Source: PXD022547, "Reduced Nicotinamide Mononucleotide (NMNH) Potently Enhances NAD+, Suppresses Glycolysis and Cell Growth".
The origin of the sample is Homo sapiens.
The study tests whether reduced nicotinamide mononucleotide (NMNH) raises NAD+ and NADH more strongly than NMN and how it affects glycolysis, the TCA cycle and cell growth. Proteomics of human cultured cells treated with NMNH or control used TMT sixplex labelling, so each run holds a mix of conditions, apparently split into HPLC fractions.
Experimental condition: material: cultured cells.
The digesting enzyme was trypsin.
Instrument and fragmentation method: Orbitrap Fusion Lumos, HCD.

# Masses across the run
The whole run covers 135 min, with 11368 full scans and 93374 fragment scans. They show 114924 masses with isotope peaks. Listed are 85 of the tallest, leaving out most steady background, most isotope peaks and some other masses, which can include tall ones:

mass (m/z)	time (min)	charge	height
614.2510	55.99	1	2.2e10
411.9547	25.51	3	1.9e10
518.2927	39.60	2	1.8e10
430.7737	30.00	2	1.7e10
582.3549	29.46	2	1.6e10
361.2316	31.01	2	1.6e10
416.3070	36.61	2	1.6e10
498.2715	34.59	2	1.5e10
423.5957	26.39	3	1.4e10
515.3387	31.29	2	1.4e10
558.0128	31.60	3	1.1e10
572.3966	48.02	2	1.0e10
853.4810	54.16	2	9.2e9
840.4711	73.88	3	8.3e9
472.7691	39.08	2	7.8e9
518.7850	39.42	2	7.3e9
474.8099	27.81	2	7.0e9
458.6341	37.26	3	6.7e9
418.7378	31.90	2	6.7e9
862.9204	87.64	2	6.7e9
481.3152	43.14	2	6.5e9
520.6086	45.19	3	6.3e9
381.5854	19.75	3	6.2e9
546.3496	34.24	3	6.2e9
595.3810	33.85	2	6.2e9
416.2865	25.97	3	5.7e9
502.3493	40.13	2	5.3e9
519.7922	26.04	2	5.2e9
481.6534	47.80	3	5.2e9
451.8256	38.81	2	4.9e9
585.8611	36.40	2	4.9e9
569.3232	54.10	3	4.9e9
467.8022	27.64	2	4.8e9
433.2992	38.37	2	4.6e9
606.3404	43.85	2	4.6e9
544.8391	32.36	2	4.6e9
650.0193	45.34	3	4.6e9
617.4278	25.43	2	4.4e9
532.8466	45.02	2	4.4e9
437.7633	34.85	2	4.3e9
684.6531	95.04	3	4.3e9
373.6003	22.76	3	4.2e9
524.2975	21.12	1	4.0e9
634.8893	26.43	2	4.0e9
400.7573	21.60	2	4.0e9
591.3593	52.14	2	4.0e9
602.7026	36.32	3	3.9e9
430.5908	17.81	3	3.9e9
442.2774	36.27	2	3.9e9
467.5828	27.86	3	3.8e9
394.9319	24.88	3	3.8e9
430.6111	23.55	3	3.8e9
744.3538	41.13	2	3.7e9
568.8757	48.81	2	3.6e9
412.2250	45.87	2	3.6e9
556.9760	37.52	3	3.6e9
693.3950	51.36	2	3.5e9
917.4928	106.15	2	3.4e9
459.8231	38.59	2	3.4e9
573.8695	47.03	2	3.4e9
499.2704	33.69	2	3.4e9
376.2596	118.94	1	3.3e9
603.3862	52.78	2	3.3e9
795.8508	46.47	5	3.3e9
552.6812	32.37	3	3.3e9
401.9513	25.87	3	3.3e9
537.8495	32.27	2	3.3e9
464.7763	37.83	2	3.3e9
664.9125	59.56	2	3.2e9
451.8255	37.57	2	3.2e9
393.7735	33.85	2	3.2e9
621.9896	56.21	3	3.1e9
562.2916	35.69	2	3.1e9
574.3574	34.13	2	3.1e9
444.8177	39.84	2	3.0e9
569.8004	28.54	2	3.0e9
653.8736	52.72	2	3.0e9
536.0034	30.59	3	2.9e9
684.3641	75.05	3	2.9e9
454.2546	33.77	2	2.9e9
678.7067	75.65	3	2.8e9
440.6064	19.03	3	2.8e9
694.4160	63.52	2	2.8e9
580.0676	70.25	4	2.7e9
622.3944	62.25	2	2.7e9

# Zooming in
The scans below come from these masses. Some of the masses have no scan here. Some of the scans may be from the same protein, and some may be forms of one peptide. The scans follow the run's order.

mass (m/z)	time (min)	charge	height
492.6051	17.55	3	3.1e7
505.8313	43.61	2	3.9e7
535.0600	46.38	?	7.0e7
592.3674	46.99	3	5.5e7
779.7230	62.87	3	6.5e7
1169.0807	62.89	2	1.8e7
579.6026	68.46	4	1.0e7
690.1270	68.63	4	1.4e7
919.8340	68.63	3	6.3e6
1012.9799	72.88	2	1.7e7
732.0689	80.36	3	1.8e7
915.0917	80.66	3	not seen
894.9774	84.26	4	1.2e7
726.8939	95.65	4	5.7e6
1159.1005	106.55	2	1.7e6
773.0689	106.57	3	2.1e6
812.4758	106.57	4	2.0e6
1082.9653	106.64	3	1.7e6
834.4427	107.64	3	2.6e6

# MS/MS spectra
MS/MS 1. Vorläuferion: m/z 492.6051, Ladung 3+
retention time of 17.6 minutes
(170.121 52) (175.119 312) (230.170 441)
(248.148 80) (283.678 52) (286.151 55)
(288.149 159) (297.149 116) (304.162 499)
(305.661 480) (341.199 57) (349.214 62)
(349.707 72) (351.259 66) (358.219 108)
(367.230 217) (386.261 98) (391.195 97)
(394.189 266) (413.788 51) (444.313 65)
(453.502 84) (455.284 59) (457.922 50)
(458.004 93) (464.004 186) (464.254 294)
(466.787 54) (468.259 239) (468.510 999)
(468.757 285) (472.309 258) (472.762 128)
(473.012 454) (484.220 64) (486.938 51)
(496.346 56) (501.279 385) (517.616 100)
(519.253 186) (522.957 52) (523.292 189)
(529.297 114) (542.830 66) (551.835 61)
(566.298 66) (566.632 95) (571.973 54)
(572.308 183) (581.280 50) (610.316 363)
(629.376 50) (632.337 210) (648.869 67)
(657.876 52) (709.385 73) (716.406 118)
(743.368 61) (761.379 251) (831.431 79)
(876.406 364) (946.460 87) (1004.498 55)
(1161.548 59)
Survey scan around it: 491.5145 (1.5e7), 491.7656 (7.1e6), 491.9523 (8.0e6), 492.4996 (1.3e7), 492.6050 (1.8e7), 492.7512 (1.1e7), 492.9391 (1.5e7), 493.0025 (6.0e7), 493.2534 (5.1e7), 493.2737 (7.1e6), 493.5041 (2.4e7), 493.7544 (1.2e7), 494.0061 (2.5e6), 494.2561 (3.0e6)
Ion assignments: no assignments
Ranked matches: unidentified

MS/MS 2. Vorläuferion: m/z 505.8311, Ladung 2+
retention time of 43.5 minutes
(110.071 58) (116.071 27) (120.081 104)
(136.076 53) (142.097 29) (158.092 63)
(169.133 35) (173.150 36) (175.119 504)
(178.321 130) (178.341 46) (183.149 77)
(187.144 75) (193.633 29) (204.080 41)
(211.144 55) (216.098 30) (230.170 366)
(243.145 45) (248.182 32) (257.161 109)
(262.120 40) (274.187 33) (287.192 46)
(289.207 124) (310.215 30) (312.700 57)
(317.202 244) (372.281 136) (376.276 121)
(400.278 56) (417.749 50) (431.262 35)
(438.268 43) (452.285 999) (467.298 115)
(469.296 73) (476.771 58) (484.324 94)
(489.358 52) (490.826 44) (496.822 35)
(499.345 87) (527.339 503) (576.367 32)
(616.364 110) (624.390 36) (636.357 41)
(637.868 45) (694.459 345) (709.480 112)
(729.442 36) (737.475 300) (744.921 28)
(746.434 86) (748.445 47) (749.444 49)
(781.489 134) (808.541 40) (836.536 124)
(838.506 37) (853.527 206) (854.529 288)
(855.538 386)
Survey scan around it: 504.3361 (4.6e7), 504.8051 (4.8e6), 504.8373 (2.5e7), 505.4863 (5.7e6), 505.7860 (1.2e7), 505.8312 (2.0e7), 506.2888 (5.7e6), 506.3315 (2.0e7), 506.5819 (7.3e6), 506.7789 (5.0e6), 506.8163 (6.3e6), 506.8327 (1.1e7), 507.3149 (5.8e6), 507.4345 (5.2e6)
Ion assignments: {"y1": 175.119, "y2": 274.187, "y4": 484.324, "y6": 694.459, "b1": 317.202, "b3": 527.339, "b4": 624.390, "b5": 737.475, "b6": 836.536, "y1-NH3": 158.092, "y2-NH3": 257.161, "y4-NH3": 467.298, "a1": 289.207, "a3": 499.345, "a5": 709.480, "precursor-H2O++": 496.822, "internal-PIV": 310.215, "intact tag": 230.170}
Ranked matches: {"(tmt)-SPLPIVR": "95%"}
Protein: Condensin complex subunit 1 (NCAPD2, Q15021)

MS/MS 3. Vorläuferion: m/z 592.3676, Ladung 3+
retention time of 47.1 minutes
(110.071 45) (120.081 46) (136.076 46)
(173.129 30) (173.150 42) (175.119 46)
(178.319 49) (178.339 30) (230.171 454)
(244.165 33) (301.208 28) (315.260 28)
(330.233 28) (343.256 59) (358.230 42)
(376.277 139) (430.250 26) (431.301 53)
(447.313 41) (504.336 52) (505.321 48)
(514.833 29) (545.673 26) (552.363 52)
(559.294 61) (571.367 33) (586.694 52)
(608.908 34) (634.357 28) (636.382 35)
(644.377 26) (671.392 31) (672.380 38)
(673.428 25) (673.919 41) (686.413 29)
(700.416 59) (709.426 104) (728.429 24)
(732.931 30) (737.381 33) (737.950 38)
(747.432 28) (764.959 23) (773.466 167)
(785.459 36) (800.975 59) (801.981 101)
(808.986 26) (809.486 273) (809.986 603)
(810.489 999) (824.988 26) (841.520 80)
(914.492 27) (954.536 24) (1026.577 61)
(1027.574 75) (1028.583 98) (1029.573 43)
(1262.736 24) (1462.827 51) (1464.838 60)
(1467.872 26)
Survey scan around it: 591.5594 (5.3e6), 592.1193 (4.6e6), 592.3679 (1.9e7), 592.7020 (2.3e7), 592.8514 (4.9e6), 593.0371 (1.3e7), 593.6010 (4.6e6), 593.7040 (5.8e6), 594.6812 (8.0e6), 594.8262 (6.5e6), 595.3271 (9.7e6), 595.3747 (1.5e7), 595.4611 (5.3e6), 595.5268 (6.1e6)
Ion assignments: {"y1": 376.277, "y2": 505.321, "y3": 634.357, "y4": 747.432, "y7++": 673.919, "y8++": 709.426, "b1": 358.230, "b4": 671.392, "b5++": 514.833, "b6++": 571.367, "b8++": 700.416, "a1": 330.233, "precursor-NH3+++": 586.694, "intact tag": 230.171}
Ranked matches: {"(tmt)-QALEK(tmt)LEEK(tmt)": "90%"}
Protein: Condensin complex subunit 1 (NCAPD2, Q15021)

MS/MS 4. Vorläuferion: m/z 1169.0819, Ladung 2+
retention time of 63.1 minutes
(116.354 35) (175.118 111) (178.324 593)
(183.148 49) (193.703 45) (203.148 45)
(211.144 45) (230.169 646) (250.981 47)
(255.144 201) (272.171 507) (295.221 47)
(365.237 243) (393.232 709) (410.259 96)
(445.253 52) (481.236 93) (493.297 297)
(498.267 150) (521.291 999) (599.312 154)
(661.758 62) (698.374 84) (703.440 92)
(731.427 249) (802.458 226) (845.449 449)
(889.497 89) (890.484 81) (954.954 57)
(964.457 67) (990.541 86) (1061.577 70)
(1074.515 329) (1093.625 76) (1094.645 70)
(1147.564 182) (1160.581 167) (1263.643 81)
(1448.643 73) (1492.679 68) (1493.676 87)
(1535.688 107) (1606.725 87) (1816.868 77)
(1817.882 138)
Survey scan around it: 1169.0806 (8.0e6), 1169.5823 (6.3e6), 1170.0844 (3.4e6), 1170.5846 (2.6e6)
Ion assignments: {"y1": 175.118, "y2": 272.171, "y4": 498.267, "y5": 599.312, "y6": 698.374, "y7": 845.449, "y9": 1074.515, "y13": 1448.643, "y14": 1535.688, "y15": 1606.725, "y17": 1816.868, "b1": 393.232, "b2": 521.291, "b4": 731.427, "b5": 802.458, "b6": 889.497, "b7": 990.541, "b8": 1061.577, "b10": 1263.643, "y2-NH3": 255.144, "y4-NH3": 481.236, "y18-NH3++": 964.457, "a1": 365.237, "a2": 493.297, "internal-PL-CO": 183.148, "internal-PL": 211.144, "intact tag": 230.169, "y17 M+1": 1817.882}
Ranked matches: {"(tmt)-YQPLASTASDNDFVTPEPR": "99%"}
Protein: Condensin complex subunit 1 (NCAPD2, Q15021)

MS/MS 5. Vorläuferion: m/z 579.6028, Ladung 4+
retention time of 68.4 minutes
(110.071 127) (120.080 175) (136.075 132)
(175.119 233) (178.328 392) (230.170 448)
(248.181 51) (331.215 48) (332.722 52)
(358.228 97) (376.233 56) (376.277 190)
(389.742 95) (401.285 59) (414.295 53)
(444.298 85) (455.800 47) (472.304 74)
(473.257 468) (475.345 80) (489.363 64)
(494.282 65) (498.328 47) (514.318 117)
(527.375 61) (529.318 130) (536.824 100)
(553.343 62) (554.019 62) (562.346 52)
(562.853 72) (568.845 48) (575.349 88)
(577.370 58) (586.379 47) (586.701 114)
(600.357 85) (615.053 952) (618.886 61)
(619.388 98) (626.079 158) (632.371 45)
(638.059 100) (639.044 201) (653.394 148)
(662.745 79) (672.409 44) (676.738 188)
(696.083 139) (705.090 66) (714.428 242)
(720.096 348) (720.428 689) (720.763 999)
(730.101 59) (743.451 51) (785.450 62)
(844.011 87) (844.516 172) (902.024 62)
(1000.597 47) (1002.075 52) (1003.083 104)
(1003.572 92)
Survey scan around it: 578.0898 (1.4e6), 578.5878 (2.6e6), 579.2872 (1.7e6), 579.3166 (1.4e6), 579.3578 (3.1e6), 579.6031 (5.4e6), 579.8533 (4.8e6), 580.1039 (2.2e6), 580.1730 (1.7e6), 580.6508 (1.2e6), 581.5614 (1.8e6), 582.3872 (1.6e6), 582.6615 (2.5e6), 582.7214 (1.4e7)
Ion assignments: {"y1": 376.277, "y2": 489.363, "y5++": 444.298, "y11++": 743.451, "y12+++": 615.053, "y13+++": 653.394, "b2": 358.228, "b3": 473.257, "b5++": 472.304, "b6++": 536.824, "precursor-NH3++++": 575.349, "internal-DK(tmt)I": 586.379, "intact tag": 230.170}
Ranked matches: {"(tmt)-GADK(tmt)IEGAIDIREIK(tmt)": "99%"}
Protein: 1-phosphatidylinositol 4,5-bisphosphate phosphodiesterase gamma-1 (PLCG1, P19174)

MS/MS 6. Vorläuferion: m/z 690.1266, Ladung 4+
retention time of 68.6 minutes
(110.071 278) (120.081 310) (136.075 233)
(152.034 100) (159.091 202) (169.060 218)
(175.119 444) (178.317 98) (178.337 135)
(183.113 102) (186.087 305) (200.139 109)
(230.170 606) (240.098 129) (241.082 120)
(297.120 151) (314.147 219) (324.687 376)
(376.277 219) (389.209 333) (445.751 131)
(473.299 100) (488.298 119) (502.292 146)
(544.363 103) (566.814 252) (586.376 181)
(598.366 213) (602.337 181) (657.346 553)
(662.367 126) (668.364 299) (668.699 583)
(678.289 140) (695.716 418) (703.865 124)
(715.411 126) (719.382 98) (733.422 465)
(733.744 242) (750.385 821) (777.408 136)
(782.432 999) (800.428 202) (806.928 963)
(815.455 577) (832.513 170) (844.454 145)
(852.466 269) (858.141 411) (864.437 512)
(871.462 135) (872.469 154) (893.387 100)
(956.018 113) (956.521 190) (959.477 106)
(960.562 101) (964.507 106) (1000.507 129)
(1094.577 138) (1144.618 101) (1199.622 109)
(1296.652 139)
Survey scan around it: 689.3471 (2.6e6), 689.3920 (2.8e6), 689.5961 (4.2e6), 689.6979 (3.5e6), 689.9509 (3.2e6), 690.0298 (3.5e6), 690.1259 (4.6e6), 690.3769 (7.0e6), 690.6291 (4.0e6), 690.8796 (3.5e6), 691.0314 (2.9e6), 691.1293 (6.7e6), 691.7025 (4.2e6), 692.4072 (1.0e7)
Ion assignments: {"y1": 175.119, "y6": 715.411, "y7": 844.454, "y8": 959.477, "y11++": 657.346, "y12++": 750.385, "y13++": 806.928, "y14++": 864.437, "y15+++": 695.716, "y17+++": 782.432, "y18+++": 815.455, "y19+++": 858.141, "b2": 186.087, "b3": 314.147, "y11-NH3": 1296.652, "b2-NH3": 169.060, "b3-NH3": 297.120, "internal-LK(tmt)D": 586.376, "imm(F)": 120.081, "imm(W)": 159.091, "intact tag": 230.170}
Ranked matches: {"GQQVFLK(tmt)DIWPTRDEIQAVER": "99%"}
Protein: Cytoplasmic aconitate hydratase (ACO1, P21399)

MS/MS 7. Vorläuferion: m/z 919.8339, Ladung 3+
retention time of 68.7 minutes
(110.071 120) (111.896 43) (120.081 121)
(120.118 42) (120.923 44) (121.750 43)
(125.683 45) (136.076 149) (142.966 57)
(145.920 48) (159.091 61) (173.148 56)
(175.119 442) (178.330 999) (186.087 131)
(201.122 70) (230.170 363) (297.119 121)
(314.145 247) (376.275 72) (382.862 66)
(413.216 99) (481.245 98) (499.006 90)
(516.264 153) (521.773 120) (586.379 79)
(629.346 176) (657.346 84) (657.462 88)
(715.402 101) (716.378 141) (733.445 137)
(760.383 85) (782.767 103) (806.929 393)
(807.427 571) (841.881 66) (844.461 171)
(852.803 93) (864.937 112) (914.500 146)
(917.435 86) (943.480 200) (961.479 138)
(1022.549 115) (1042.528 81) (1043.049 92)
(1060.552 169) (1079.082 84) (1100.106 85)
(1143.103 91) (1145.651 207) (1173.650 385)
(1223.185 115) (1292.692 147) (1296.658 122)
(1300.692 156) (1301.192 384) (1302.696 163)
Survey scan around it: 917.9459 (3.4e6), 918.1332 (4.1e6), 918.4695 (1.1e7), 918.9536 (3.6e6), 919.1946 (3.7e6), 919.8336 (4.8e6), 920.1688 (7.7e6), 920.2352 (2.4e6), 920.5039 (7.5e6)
The same neutral mass as scan 6, in a different charge state and at about the same time. The peaks in common include scan 6's b2, b3, y1, y6, y7, y11++ and y13++.
Ion assignments: {"y1": 175.119, "y6": 715.402, "y7": 844.461, "y11++": 657.346, "y13++": 806.929, "y15++": 1043.049, "b2": 186.087, "b3": 314.145, "b4": 413.216, "b8": 1145.651, "y11-NH3": 1296.658, "b3-NH3": 297.119, "internal-LK(tmt)D": 586.379, "internal-FLK(tmt)D": 733.445, "imm(F)": 120.081, "imm(W)": 159.091, "intact tag": 230.170, "y13++ M+1": 807.427}
Ranked matches: {"GQQVFLK(tmt)DIWPTRDEIQAVER": "90%"}
Protein: Cytoplasmic aconitate hydratase (ACO1, P21399)

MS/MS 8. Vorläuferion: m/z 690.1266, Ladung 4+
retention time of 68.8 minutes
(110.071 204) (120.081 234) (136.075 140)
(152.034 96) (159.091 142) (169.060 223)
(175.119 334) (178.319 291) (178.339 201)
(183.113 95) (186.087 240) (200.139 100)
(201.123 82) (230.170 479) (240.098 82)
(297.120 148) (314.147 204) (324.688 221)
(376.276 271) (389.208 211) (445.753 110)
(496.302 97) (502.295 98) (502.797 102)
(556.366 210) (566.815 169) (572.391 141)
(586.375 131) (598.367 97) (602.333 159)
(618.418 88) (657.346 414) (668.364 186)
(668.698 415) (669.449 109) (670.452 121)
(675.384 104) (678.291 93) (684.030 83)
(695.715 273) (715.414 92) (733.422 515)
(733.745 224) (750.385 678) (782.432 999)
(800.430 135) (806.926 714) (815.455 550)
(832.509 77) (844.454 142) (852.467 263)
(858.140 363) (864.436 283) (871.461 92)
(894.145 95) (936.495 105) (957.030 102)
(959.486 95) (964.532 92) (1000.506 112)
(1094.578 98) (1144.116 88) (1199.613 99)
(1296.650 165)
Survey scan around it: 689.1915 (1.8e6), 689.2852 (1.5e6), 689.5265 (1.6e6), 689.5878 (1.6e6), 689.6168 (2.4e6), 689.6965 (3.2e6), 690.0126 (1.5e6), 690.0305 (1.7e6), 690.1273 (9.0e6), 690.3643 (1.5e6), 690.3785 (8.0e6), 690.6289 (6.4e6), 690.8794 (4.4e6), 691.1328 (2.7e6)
Same precursor as scan 6 and at about the same time. The peaks in common include scan 6's y11++, y12++, y13++, y14++, y15+++, y17+++, y18+++ and y19+++.
Ion assignments: {"y1": 175.119, "y5": 602.333, "y6": 715.414, "y7": 844.454, "y8": 959.486, "y11++": 657.346, "y12++": 750.385, "y13++": 806.926, "y14++": 864.436, "y15+++": 695.715, "y17+++": 782.432, "y18+++": 815.455, "y19+++": 858.140, "b2": 186.087, "b3": 314.147, "y10-NH3": 1199.613, "y11-NH3": 1296.650, "b2-NH3": 169.060, "b3-NH3": 297.120, "internal-LK(tmt)D": 586.375, "internal-FLK(tmt)": 618.418, "imm(F)": 120.081, "imm(W)": 159.091, "intact tag": 230.170}
Ranked matches: {"GQQVFLK(tmt)DIWPTRDEIQAVER": "99%"}
Protein: Cytoplasmic aconitate hydratase (ACO1, P21399)

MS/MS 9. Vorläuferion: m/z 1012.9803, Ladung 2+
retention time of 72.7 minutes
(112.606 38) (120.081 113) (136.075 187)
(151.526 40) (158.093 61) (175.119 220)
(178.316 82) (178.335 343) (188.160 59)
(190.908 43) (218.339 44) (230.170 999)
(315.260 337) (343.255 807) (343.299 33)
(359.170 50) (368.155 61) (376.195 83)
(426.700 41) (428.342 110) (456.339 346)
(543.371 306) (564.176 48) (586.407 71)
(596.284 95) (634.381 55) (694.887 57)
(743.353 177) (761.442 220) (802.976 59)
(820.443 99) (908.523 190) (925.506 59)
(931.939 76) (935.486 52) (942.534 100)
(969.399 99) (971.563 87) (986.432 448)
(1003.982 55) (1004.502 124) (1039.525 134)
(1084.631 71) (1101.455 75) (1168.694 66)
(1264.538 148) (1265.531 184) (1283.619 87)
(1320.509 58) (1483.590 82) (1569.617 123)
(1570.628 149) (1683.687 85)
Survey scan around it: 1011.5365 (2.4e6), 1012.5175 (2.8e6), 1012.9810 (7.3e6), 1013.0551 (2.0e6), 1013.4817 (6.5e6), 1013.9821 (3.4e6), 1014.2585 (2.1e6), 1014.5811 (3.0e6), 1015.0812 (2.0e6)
Ion assignments: no assignments
Ranked matches: unassigned

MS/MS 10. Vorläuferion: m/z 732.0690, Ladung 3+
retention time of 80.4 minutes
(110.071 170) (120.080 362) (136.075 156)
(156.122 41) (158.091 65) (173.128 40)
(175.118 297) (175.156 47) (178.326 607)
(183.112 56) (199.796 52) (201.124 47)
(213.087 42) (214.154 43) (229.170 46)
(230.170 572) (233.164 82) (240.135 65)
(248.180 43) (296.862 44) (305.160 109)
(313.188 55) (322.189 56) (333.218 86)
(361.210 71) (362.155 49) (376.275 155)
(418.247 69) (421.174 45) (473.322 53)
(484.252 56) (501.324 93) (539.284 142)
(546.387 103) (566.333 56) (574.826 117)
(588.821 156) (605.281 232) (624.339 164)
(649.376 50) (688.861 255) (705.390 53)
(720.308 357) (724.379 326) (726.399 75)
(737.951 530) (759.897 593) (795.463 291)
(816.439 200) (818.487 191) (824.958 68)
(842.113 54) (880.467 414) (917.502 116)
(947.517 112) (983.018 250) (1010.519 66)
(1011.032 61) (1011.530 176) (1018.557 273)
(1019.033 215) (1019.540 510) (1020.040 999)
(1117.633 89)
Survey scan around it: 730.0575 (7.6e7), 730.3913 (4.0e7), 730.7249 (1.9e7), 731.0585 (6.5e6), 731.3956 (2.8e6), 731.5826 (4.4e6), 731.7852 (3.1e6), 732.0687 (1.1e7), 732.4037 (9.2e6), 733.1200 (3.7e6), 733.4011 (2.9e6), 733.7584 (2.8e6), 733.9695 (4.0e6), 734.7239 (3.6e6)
Ion assignments: {"y1": 175.118, "y2": 322.189, "y7": 818.487, "y10": 1117.633, "y11++": 737.951, "y12++": 795.463, "y14++": 917.502, "b1": 361.210, "b3": 605.281, "b4": 720.308, "b5++": 539.284, "b6++": 588.821, "b7++": 624.339, "b8++": 688.861, "b9++": 724.379, "b10++": 759.897, "b11++": 816.439, "b12++": 880.467, "y1-NH3": 158.091, "y2-NH3": 305.160, "y3-NH3": 418.247, "a1": 333.218, "precursor-NH3+++": 726.399, "internal-AIQ": 313.188, "imm(F)": 120.080, "intact tag": 230.170}
Ranked matches: {"(tmt)-MEDDK(tmt)VAEAAIQIFR": "99%"}
Protein: Sister chromatid cohesion protein PDS5 homolog A (PDS5A, Q29RF7)

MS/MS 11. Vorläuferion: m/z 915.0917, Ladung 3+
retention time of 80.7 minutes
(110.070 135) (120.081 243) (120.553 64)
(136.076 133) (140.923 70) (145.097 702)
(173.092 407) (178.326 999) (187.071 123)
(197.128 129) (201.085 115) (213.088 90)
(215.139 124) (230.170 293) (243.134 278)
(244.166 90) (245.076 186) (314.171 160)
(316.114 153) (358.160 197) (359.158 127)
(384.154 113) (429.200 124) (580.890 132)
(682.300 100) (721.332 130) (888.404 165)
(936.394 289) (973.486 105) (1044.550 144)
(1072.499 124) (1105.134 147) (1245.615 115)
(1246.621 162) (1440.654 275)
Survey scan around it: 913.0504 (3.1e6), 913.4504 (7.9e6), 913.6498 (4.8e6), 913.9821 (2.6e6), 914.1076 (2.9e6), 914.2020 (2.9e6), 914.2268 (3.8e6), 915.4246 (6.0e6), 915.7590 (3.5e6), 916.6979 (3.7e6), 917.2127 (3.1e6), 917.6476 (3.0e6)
Ion assignments: no assignments
Ranked matches: no peptide assigned

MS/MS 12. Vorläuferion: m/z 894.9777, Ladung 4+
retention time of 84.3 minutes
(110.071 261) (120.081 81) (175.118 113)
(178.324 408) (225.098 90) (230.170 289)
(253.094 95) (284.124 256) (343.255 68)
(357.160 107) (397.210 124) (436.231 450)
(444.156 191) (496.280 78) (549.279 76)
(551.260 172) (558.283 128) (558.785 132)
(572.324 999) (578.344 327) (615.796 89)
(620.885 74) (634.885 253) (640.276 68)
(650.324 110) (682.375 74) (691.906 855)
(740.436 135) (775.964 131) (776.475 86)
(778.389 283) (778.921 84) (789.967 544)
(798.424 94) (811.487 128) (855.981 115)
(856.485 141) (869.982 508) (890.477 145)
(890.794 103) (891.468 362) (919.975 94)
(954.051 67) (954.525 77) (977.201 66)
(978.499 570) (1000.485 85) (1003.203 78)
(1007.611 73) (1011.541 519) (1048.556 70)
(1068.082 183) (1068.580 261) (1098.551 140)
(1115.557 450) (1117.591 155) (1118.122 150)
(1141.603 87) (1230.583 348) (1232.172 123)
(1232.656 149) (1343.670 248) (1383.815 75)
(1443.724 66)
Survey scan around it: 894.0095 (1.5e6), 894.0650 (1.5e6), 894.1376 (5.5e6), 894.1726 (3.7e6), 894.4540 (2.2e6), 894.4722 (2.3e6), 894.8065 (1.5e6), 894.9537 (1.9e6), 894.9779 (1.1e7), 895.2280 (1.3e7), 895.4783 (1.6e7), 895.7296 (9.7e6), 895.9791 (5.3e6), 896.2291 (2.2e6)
Ion assignments: {"y1": 175.118, "y3": 436.231, "y4": 551.260, "y5": 650.324, "y6": 778.389, "y7": 891.468, "y8": 978.499, "y9": 1115.557, "y9++": 558.283, "y10": 1230.583, "y10++": 615.796, "y11": 1343.670, "y16++": 919.975, "b1": 343.255, "b4": 572.324, "b6": 798.424, "b7++": 578.344, "b8++": 634.885, "b9++": 691.906, "b10++": 740.436, "b11++": 789.967, "b12++": 869.982, "b15++": 1011.541, "b16++": 1068.082, "y9-H2O++": 549.279, "precursor-H2O++++": 890.477, "internal-HS": 225.098, "internal-DH": 253.094, "internal-PAD": 284.124, "internal-PVC(cam)": 357.160, "internal-PADL": 397.210, "internal-C(cam)PAD": 444.156, "internal-PADLV": 496.280, "internal-PVC(cam)PAD": 640.276, "internal-PEK(tmt)IN": 811.487, "imm(H)": 110.071, "imm(F)": 120.081, "intact tag": 230.170, "y9++ M+1": 558.785, "b16++ M+1": 1068.580}
Ranked matches: {"(tmt)-LGGDPEK(tmt)INPVC(cam)PADLVIDHSIQVDFNR": "99%"}
Protein: Cytoplasmic aconitate hydratase (ACO1, P21399)

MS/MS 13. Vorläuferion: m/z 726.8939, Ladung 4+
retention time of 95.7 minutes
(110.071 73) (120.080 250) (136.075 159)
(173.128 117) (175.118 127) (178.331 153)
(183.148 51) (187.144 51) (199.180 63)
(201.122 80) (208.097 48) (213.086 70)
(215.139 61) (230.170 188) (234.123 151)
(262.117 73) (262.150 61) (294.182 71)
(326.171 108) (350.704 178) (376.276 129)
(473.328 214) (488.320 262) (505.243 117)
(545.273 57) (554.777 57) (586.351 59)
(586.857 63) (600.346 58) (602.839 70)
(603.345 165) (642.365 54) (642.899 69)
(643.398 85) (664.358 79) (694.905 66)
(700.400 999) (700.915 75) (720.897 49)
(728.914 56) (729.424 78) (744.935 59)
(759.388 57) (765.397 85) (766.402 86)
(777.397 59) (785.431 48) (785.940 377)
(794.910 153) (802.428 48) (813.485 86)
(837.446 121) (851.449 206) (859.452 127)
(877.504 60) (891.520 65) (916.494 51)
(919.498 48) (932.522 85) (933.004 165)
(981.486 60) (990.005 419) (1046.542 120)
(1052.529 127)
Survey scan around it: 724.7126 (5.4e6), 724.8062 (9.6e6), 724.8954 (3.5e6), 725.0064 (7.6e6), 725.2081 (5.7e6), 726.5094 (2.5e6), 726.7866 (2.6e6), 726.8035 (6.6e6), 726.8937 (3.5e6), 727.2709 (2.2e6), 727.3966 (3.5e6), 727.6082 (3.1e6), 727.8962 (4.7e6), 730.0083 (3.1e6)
Ion assignments: {"y1": 175.118, "y2": 262.150, "y4": 488.320, "y5": 603.345, "y6": 700.400, "y6++": 350.704, "y7": 813.485, "b2": 262.117, "b11++": 759.388, "b12++": 794.910, "b13++": 851.449, "b15++": 990.005, "b16++": 1046.542, "b15-NH3++": 981.486, "a2": 234.123, "internal-LS-CO": 173.128, "internal-LS": 201.122, "internal-PD": 213.086, "internal-LPD": 326.171, "imm(H)": 110.071, "imm(F)": 120.080, "imm(Y)": 136.075, "intact tag": 230.170}
Ranked matches: {"NFFNELSHK(tmt)GNAIYNLLPDIISR": "99%"}
Protein: Condensin complex subunit 1 (NCAPD2, Q15021)

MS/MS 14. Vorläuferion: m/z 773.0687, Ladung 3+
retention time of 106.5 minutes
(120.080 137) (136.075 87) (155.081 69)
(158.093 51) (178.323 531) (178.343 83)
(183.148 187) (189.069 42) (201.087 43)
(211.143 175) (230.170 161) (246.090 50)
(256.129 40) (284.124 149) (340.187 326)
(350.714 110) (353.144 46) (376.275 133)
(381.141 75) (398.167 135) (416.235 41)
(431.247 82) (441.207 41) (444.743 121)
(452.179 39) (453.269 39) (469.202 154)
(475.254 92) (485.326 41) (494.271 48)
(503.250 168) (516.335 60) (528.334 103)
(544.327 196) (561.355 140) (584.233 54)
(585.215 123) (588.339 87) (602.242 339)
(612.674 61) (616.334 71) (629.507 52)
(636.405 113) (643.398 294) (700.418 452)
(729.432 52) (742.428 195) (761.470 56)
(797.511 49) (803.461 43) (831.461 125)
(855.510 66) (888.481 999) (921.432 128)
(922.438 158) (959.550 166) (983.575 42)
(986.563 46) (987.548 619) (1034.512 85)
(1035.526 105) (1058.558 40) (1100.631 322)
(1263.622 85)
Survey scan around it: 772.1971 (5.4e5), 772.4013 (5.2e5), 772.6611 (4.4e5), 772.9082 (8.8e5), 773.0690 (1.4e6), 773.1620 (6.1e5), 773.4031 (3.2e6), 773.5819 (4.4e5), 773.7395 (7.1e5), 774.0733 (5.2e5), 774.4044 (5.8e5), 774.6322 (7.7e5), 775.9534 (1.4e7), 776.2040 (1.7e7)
Ion assignments: {"y6": 602.242, "b2": 431.247, "b3": 544.327, "b4": 643.398, "b5": 700.418, "b6": 831.461, "b7": 888.481, "b8": 987.548, "b9": 1100.631, "y6-H2O": 584.233, "y6-NH3": 585.215, "a3": 516.335, "a6": 803.461, "a8": 959.550, "internal-PG": 155.081, "internal-IP-CO": 183.148, "internal-GM": 189.069, "internal-IP": 211.143, "internal-GMG": 246.090, "internal-PGE": 284.124, "internal-PLE": 340.187, "internal-PGEN": 398.167, "internal-IPLE": 453.269, "internal-PGENA": 469.202, "internal-PLEY": 503.250, "internal-PLEYL": 616.334, "imm(Y)": 136.075, "intact tag": 230.170}
Ranked matches: {"(tmt)-SNLVGMGVIPLEYLPGENAD": "90%"}
Protein: Cytoplasmic aconitate hydratase (ACO1, P21399)

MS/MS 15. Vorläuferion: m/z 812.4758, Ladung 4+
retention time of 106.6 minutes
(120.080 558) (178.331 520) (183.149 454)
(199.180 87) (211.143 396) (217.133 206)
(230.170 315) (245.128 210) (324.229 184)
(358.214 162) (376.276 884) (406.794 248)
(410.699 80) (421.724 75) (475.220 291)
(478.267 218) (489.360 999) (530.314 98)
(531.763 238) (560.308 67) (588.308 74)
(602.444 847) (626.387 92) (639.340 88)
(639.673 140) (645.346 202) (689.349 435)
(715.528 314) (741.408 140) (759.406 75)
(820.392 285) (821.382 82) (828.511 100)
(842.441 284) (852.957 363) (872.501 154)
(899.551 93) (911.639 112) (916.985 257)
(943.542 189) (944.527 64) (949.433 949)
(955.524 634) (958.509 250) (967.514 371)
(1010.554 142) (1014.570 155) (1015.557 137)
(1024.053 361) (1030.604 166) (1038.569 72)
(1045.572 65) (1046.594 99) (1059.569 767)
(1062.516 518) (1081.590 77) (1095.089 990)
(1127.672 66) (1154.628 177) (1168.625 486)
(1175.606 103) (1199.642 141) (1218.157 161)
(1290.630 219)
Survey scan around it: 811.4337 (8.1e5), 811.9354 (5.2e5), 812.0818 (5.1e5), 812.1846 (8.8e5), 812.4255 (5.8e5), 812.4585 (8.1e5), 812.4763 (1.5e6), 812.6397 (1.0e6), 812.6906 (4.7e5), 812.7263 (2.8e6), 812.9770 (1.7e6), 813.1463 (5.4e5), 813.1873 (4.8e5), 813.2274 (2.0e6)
Ion assignments: {"y1": 376.276, "y2": 489.360, "y3": 602.444, "y4": 715.528, "y5++": 406.794, "b3": 560.308, "b4": 689.349, "b5": 820.392, "b6": 949.433, "b7": 1062.516, "b8": 1175.606, "b9": 1290.630, "b11++": 852.957, "b12++": 916.985, "b13++": 967.514, "b14++": 1024.053, "b15++": 1059.569, "b16++": 1095.089, "b17++": 1168.625, "b18++": 1218.157, "b13-H2O++": 958.509, "internal-PL-CO": 183.149, "internal-PL": 211.143, "internal-PLL": 324.229, "internal-DGK(tmt)": 530.314, "imm(F)": 120.080, "intact tag": 230.170}
Ranked matches: {"(tmt)-GIC(cam)EMELLDGK(tmt)QTLAAFVPLLLK(tmt)": "99%"}
Protein: Condensin complex subunit 1 (NCAPD2, Q15021)

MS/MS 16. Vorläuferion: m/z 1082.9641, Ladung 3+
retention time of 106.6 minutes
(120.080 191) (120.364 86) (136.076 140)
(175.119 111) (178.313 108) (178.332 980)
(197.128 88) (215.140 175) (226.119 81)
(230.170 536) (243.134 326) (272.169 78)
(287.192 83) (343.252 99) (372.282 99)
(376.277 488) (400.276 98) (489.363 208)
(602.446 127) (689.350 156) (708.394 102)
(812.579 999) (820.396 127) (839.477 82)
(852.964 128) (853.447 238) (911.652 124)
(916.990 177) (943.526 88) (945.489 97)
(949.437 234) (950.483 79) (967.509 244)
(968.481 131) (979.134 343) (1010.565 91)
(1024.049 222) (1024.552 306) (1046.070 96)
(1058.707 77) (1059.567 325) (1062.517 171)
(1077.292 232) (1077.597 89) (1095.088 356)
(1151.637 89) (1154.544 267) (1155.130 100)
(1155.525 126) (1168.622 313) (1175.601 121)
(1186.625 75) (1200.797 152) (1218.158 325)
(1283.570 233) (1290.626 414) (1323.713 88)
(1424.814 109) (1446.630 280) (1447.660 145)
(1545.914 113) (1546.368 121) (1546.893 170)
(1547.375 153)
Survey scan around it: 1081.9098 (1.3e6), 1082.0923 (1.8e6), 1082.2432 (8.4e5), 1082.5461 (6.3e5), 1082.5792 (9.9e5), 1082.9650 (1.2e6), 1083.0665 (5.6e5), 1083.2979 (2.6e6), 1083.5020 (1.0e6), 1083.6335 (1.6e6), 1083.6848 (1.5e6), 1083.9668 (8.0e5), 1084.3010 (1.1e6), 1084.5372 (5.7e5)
Same neutral mass as scan 15, at another charge and at about the same time. Recurring here: that scan's b14++, b15++, b16++, b17++, b18++, y1, y2 and y3.
Ion assignments: {"y1": 376.277, "y2": 489.363, "y3": 602.446, "y5": 812.579, "y6": 911.652, "y7": 1058.707, "y9": 1200.797, "y14++": 979.134, "b1": 287.192, "b2": 400.276, "b4": 689.350, "b5": 820.396, "b6": 949.437, "b7": 1062.517, "b8": 1175.601, "b9": 1290.626, "b11++": 852.964, "b12++": 916.990, "b13++": 967.509, "b14++": 1024.049, "b15++": 1059.567, "b16++": 1095.088, "b17++": 1168.622, "b18++": 1218.158, "a2": 372.282, "precursor-NH3+++": 1077.292, "internal-VP": 197.128, "internal-TL": 215.140, "internal-EL": 243.134, "imm(F)": 120.080, "intact tag": 230.170, "b14++ M+1": 1024.552}
Ranked matches: {"(tmt)-GIC(cam)EMELLDGK(tmt)QTLAAFVPLLLK(tmt)": "99%"}
Protein: Condensin complex subunit 1 (NCAPD2, Q15021)

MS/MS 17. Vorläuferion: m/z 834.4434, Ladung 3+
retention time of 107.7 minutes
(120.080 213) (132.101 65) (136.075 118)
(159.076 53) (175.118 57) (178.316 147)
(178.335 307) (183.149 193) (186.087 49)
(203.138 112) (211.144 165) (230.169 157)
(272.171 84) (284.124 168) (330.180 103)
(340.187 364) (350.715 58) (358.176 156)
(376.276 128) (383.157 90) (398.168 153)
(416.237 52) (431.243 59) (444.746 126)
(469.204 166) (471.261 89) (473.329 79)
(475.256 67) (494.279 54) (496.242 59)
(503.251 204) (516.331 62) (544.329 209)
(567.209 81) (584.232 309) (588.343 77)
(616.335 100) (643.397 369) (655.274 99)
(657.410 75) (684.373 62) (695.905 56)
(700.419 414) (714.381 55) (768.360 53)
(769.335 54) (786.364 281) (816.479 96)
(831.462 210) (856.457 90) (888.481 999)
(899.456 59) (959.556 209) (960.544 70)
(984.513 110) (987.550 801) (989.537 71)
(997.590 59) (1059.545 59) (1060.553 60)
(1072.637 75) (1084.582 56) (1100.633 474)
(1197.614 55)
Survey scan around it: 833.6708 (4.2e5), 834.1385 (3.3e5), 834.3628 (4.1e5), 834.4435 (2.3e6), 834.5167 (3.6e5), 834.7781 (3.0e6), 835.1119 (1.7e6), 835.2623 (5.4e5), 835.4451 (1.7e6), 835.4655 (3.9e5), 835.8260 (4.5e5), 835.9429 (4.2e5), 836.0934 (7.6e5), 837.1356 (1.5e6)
Compared with scan 14, this peptide measures about 184.12 Da heavier. The peaks in common include that scan's b2, b3, b4, b5, b6, b7, b8 and b9. Moved by the same mass: that scan's y6 to 786.364 (y8 here).
Ion assignments: {"y1": 132.101, "y2": 203.138, "y5": 503.251, "y8": 786.364, "y9": 899.456, "b2": 431.243, "b3": 544.329, "b4": 643.397, "b5": 700.419, "b6": 831.462, "b7": 888.481, "b8": 987.550, "b9": 1100.633, "y8-H2O": 768.360, "y8-NH3": 769.335, "a3": 516.331, "a8": 959.556, "a9": 1072.637, "internal-IP-CO": 183.149, "internal-NA": 186.087, "internal-IP": 211.144, "internal-PGE": 284.124, "internal-PLE": 340.187, "internal-PGEN": 398.168, "internal-PGENA": 469.204, "internal-PGENAD": 584.232, "internal-PLEYL": 616.335, "imm(Y)": 136.075, "intact tag": 230.169}
Ranked matches: {"(tmt)-SNLVGMGVIPLEYLPGENADAL": "99%"}
Protein: Cytoplasmic aconitate hydratase (ACO1, P21399)

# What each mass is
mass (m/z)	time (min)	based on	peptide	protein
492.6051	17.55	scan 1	unlabelled	-
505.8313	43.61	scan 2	(tmt)-SPLPIVR	NCAPD2
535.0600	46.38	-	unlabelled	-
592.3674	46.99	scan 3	(tmt)-QALEK(tmt)LEEK(tmt)	NCAPD2
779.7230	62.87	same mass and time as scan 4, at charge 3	(tmt)-YQPLASTASDNDFVTPEPR	NCAPD2
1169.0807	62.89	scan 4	(tmt)-YQPLASTASDNDFVTPEPR	NCAPD2
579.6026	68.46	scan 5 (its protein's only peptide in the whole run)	(tmt)-GADK(tmt)IEGAIDIREIK(tmt)	PLCG1 (rests on one peptide)
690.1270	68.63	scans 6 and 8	GQQVFLK(tmt)DIWPTRDEIQAVER	ACO1
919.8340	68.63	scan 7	GQQVFLK(tmt)DIWPTRDEIQAVER	ACO1
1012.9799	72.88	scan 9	unlabelled	-
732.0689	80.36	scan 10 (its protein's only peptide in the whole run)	(tmt)-MEDDK(tmt)VAEAAIQIFR	PDS5A (rests on one peptide)
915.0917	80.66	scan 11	unlabelled	-
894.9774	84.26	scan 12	(tmt)-LGGDPEK(tmt)INPVC(cam)PADLVIDHSIQVDFNR	ACO1
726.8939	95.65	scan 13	NFFNELSHK(tmt)GNAIYNLLPDIISR	NCAPD2
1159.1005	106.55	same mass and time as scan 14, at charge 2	(tmt)-SNLVGMGVIPLEYLPGENAD	ACO1
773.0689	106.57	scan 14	(tmt)-SNLVGMGVIPLEYLPGENAD	ACO1
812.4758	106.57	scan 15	(tmt)-GIC(cam)EMELLDGK(tmt)QTLAAFVPLLLK(tmt)	NCAPD2
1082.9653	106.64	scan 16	(tmt)-GIC(cam)EMELLDGK(tmt)QTLAAFVPLLLK(tmt)	NCAPD2
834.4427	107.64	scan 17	(tmt)-SNLVGMGVIPLEYLPGENADAL	ACO1

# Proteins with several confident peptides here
- Scans 2, 3, 4, 13, 15 and 16: 5 peptides of Condensin complex subunit 1 (NCAPD2, Q15021). These scans cover residues 896-904, 998-1020, 1066-1072, 1151-1173 and 1325-1343 of its 1401 residues.
- Scans 6, 7, 8, 12, 14 and 17: 4 peptides of Cytoplasmic aconitate hydratase (ACO1, P21399). These scans cover residues 107-134, 581-601 and 806-827 of its 889 residues.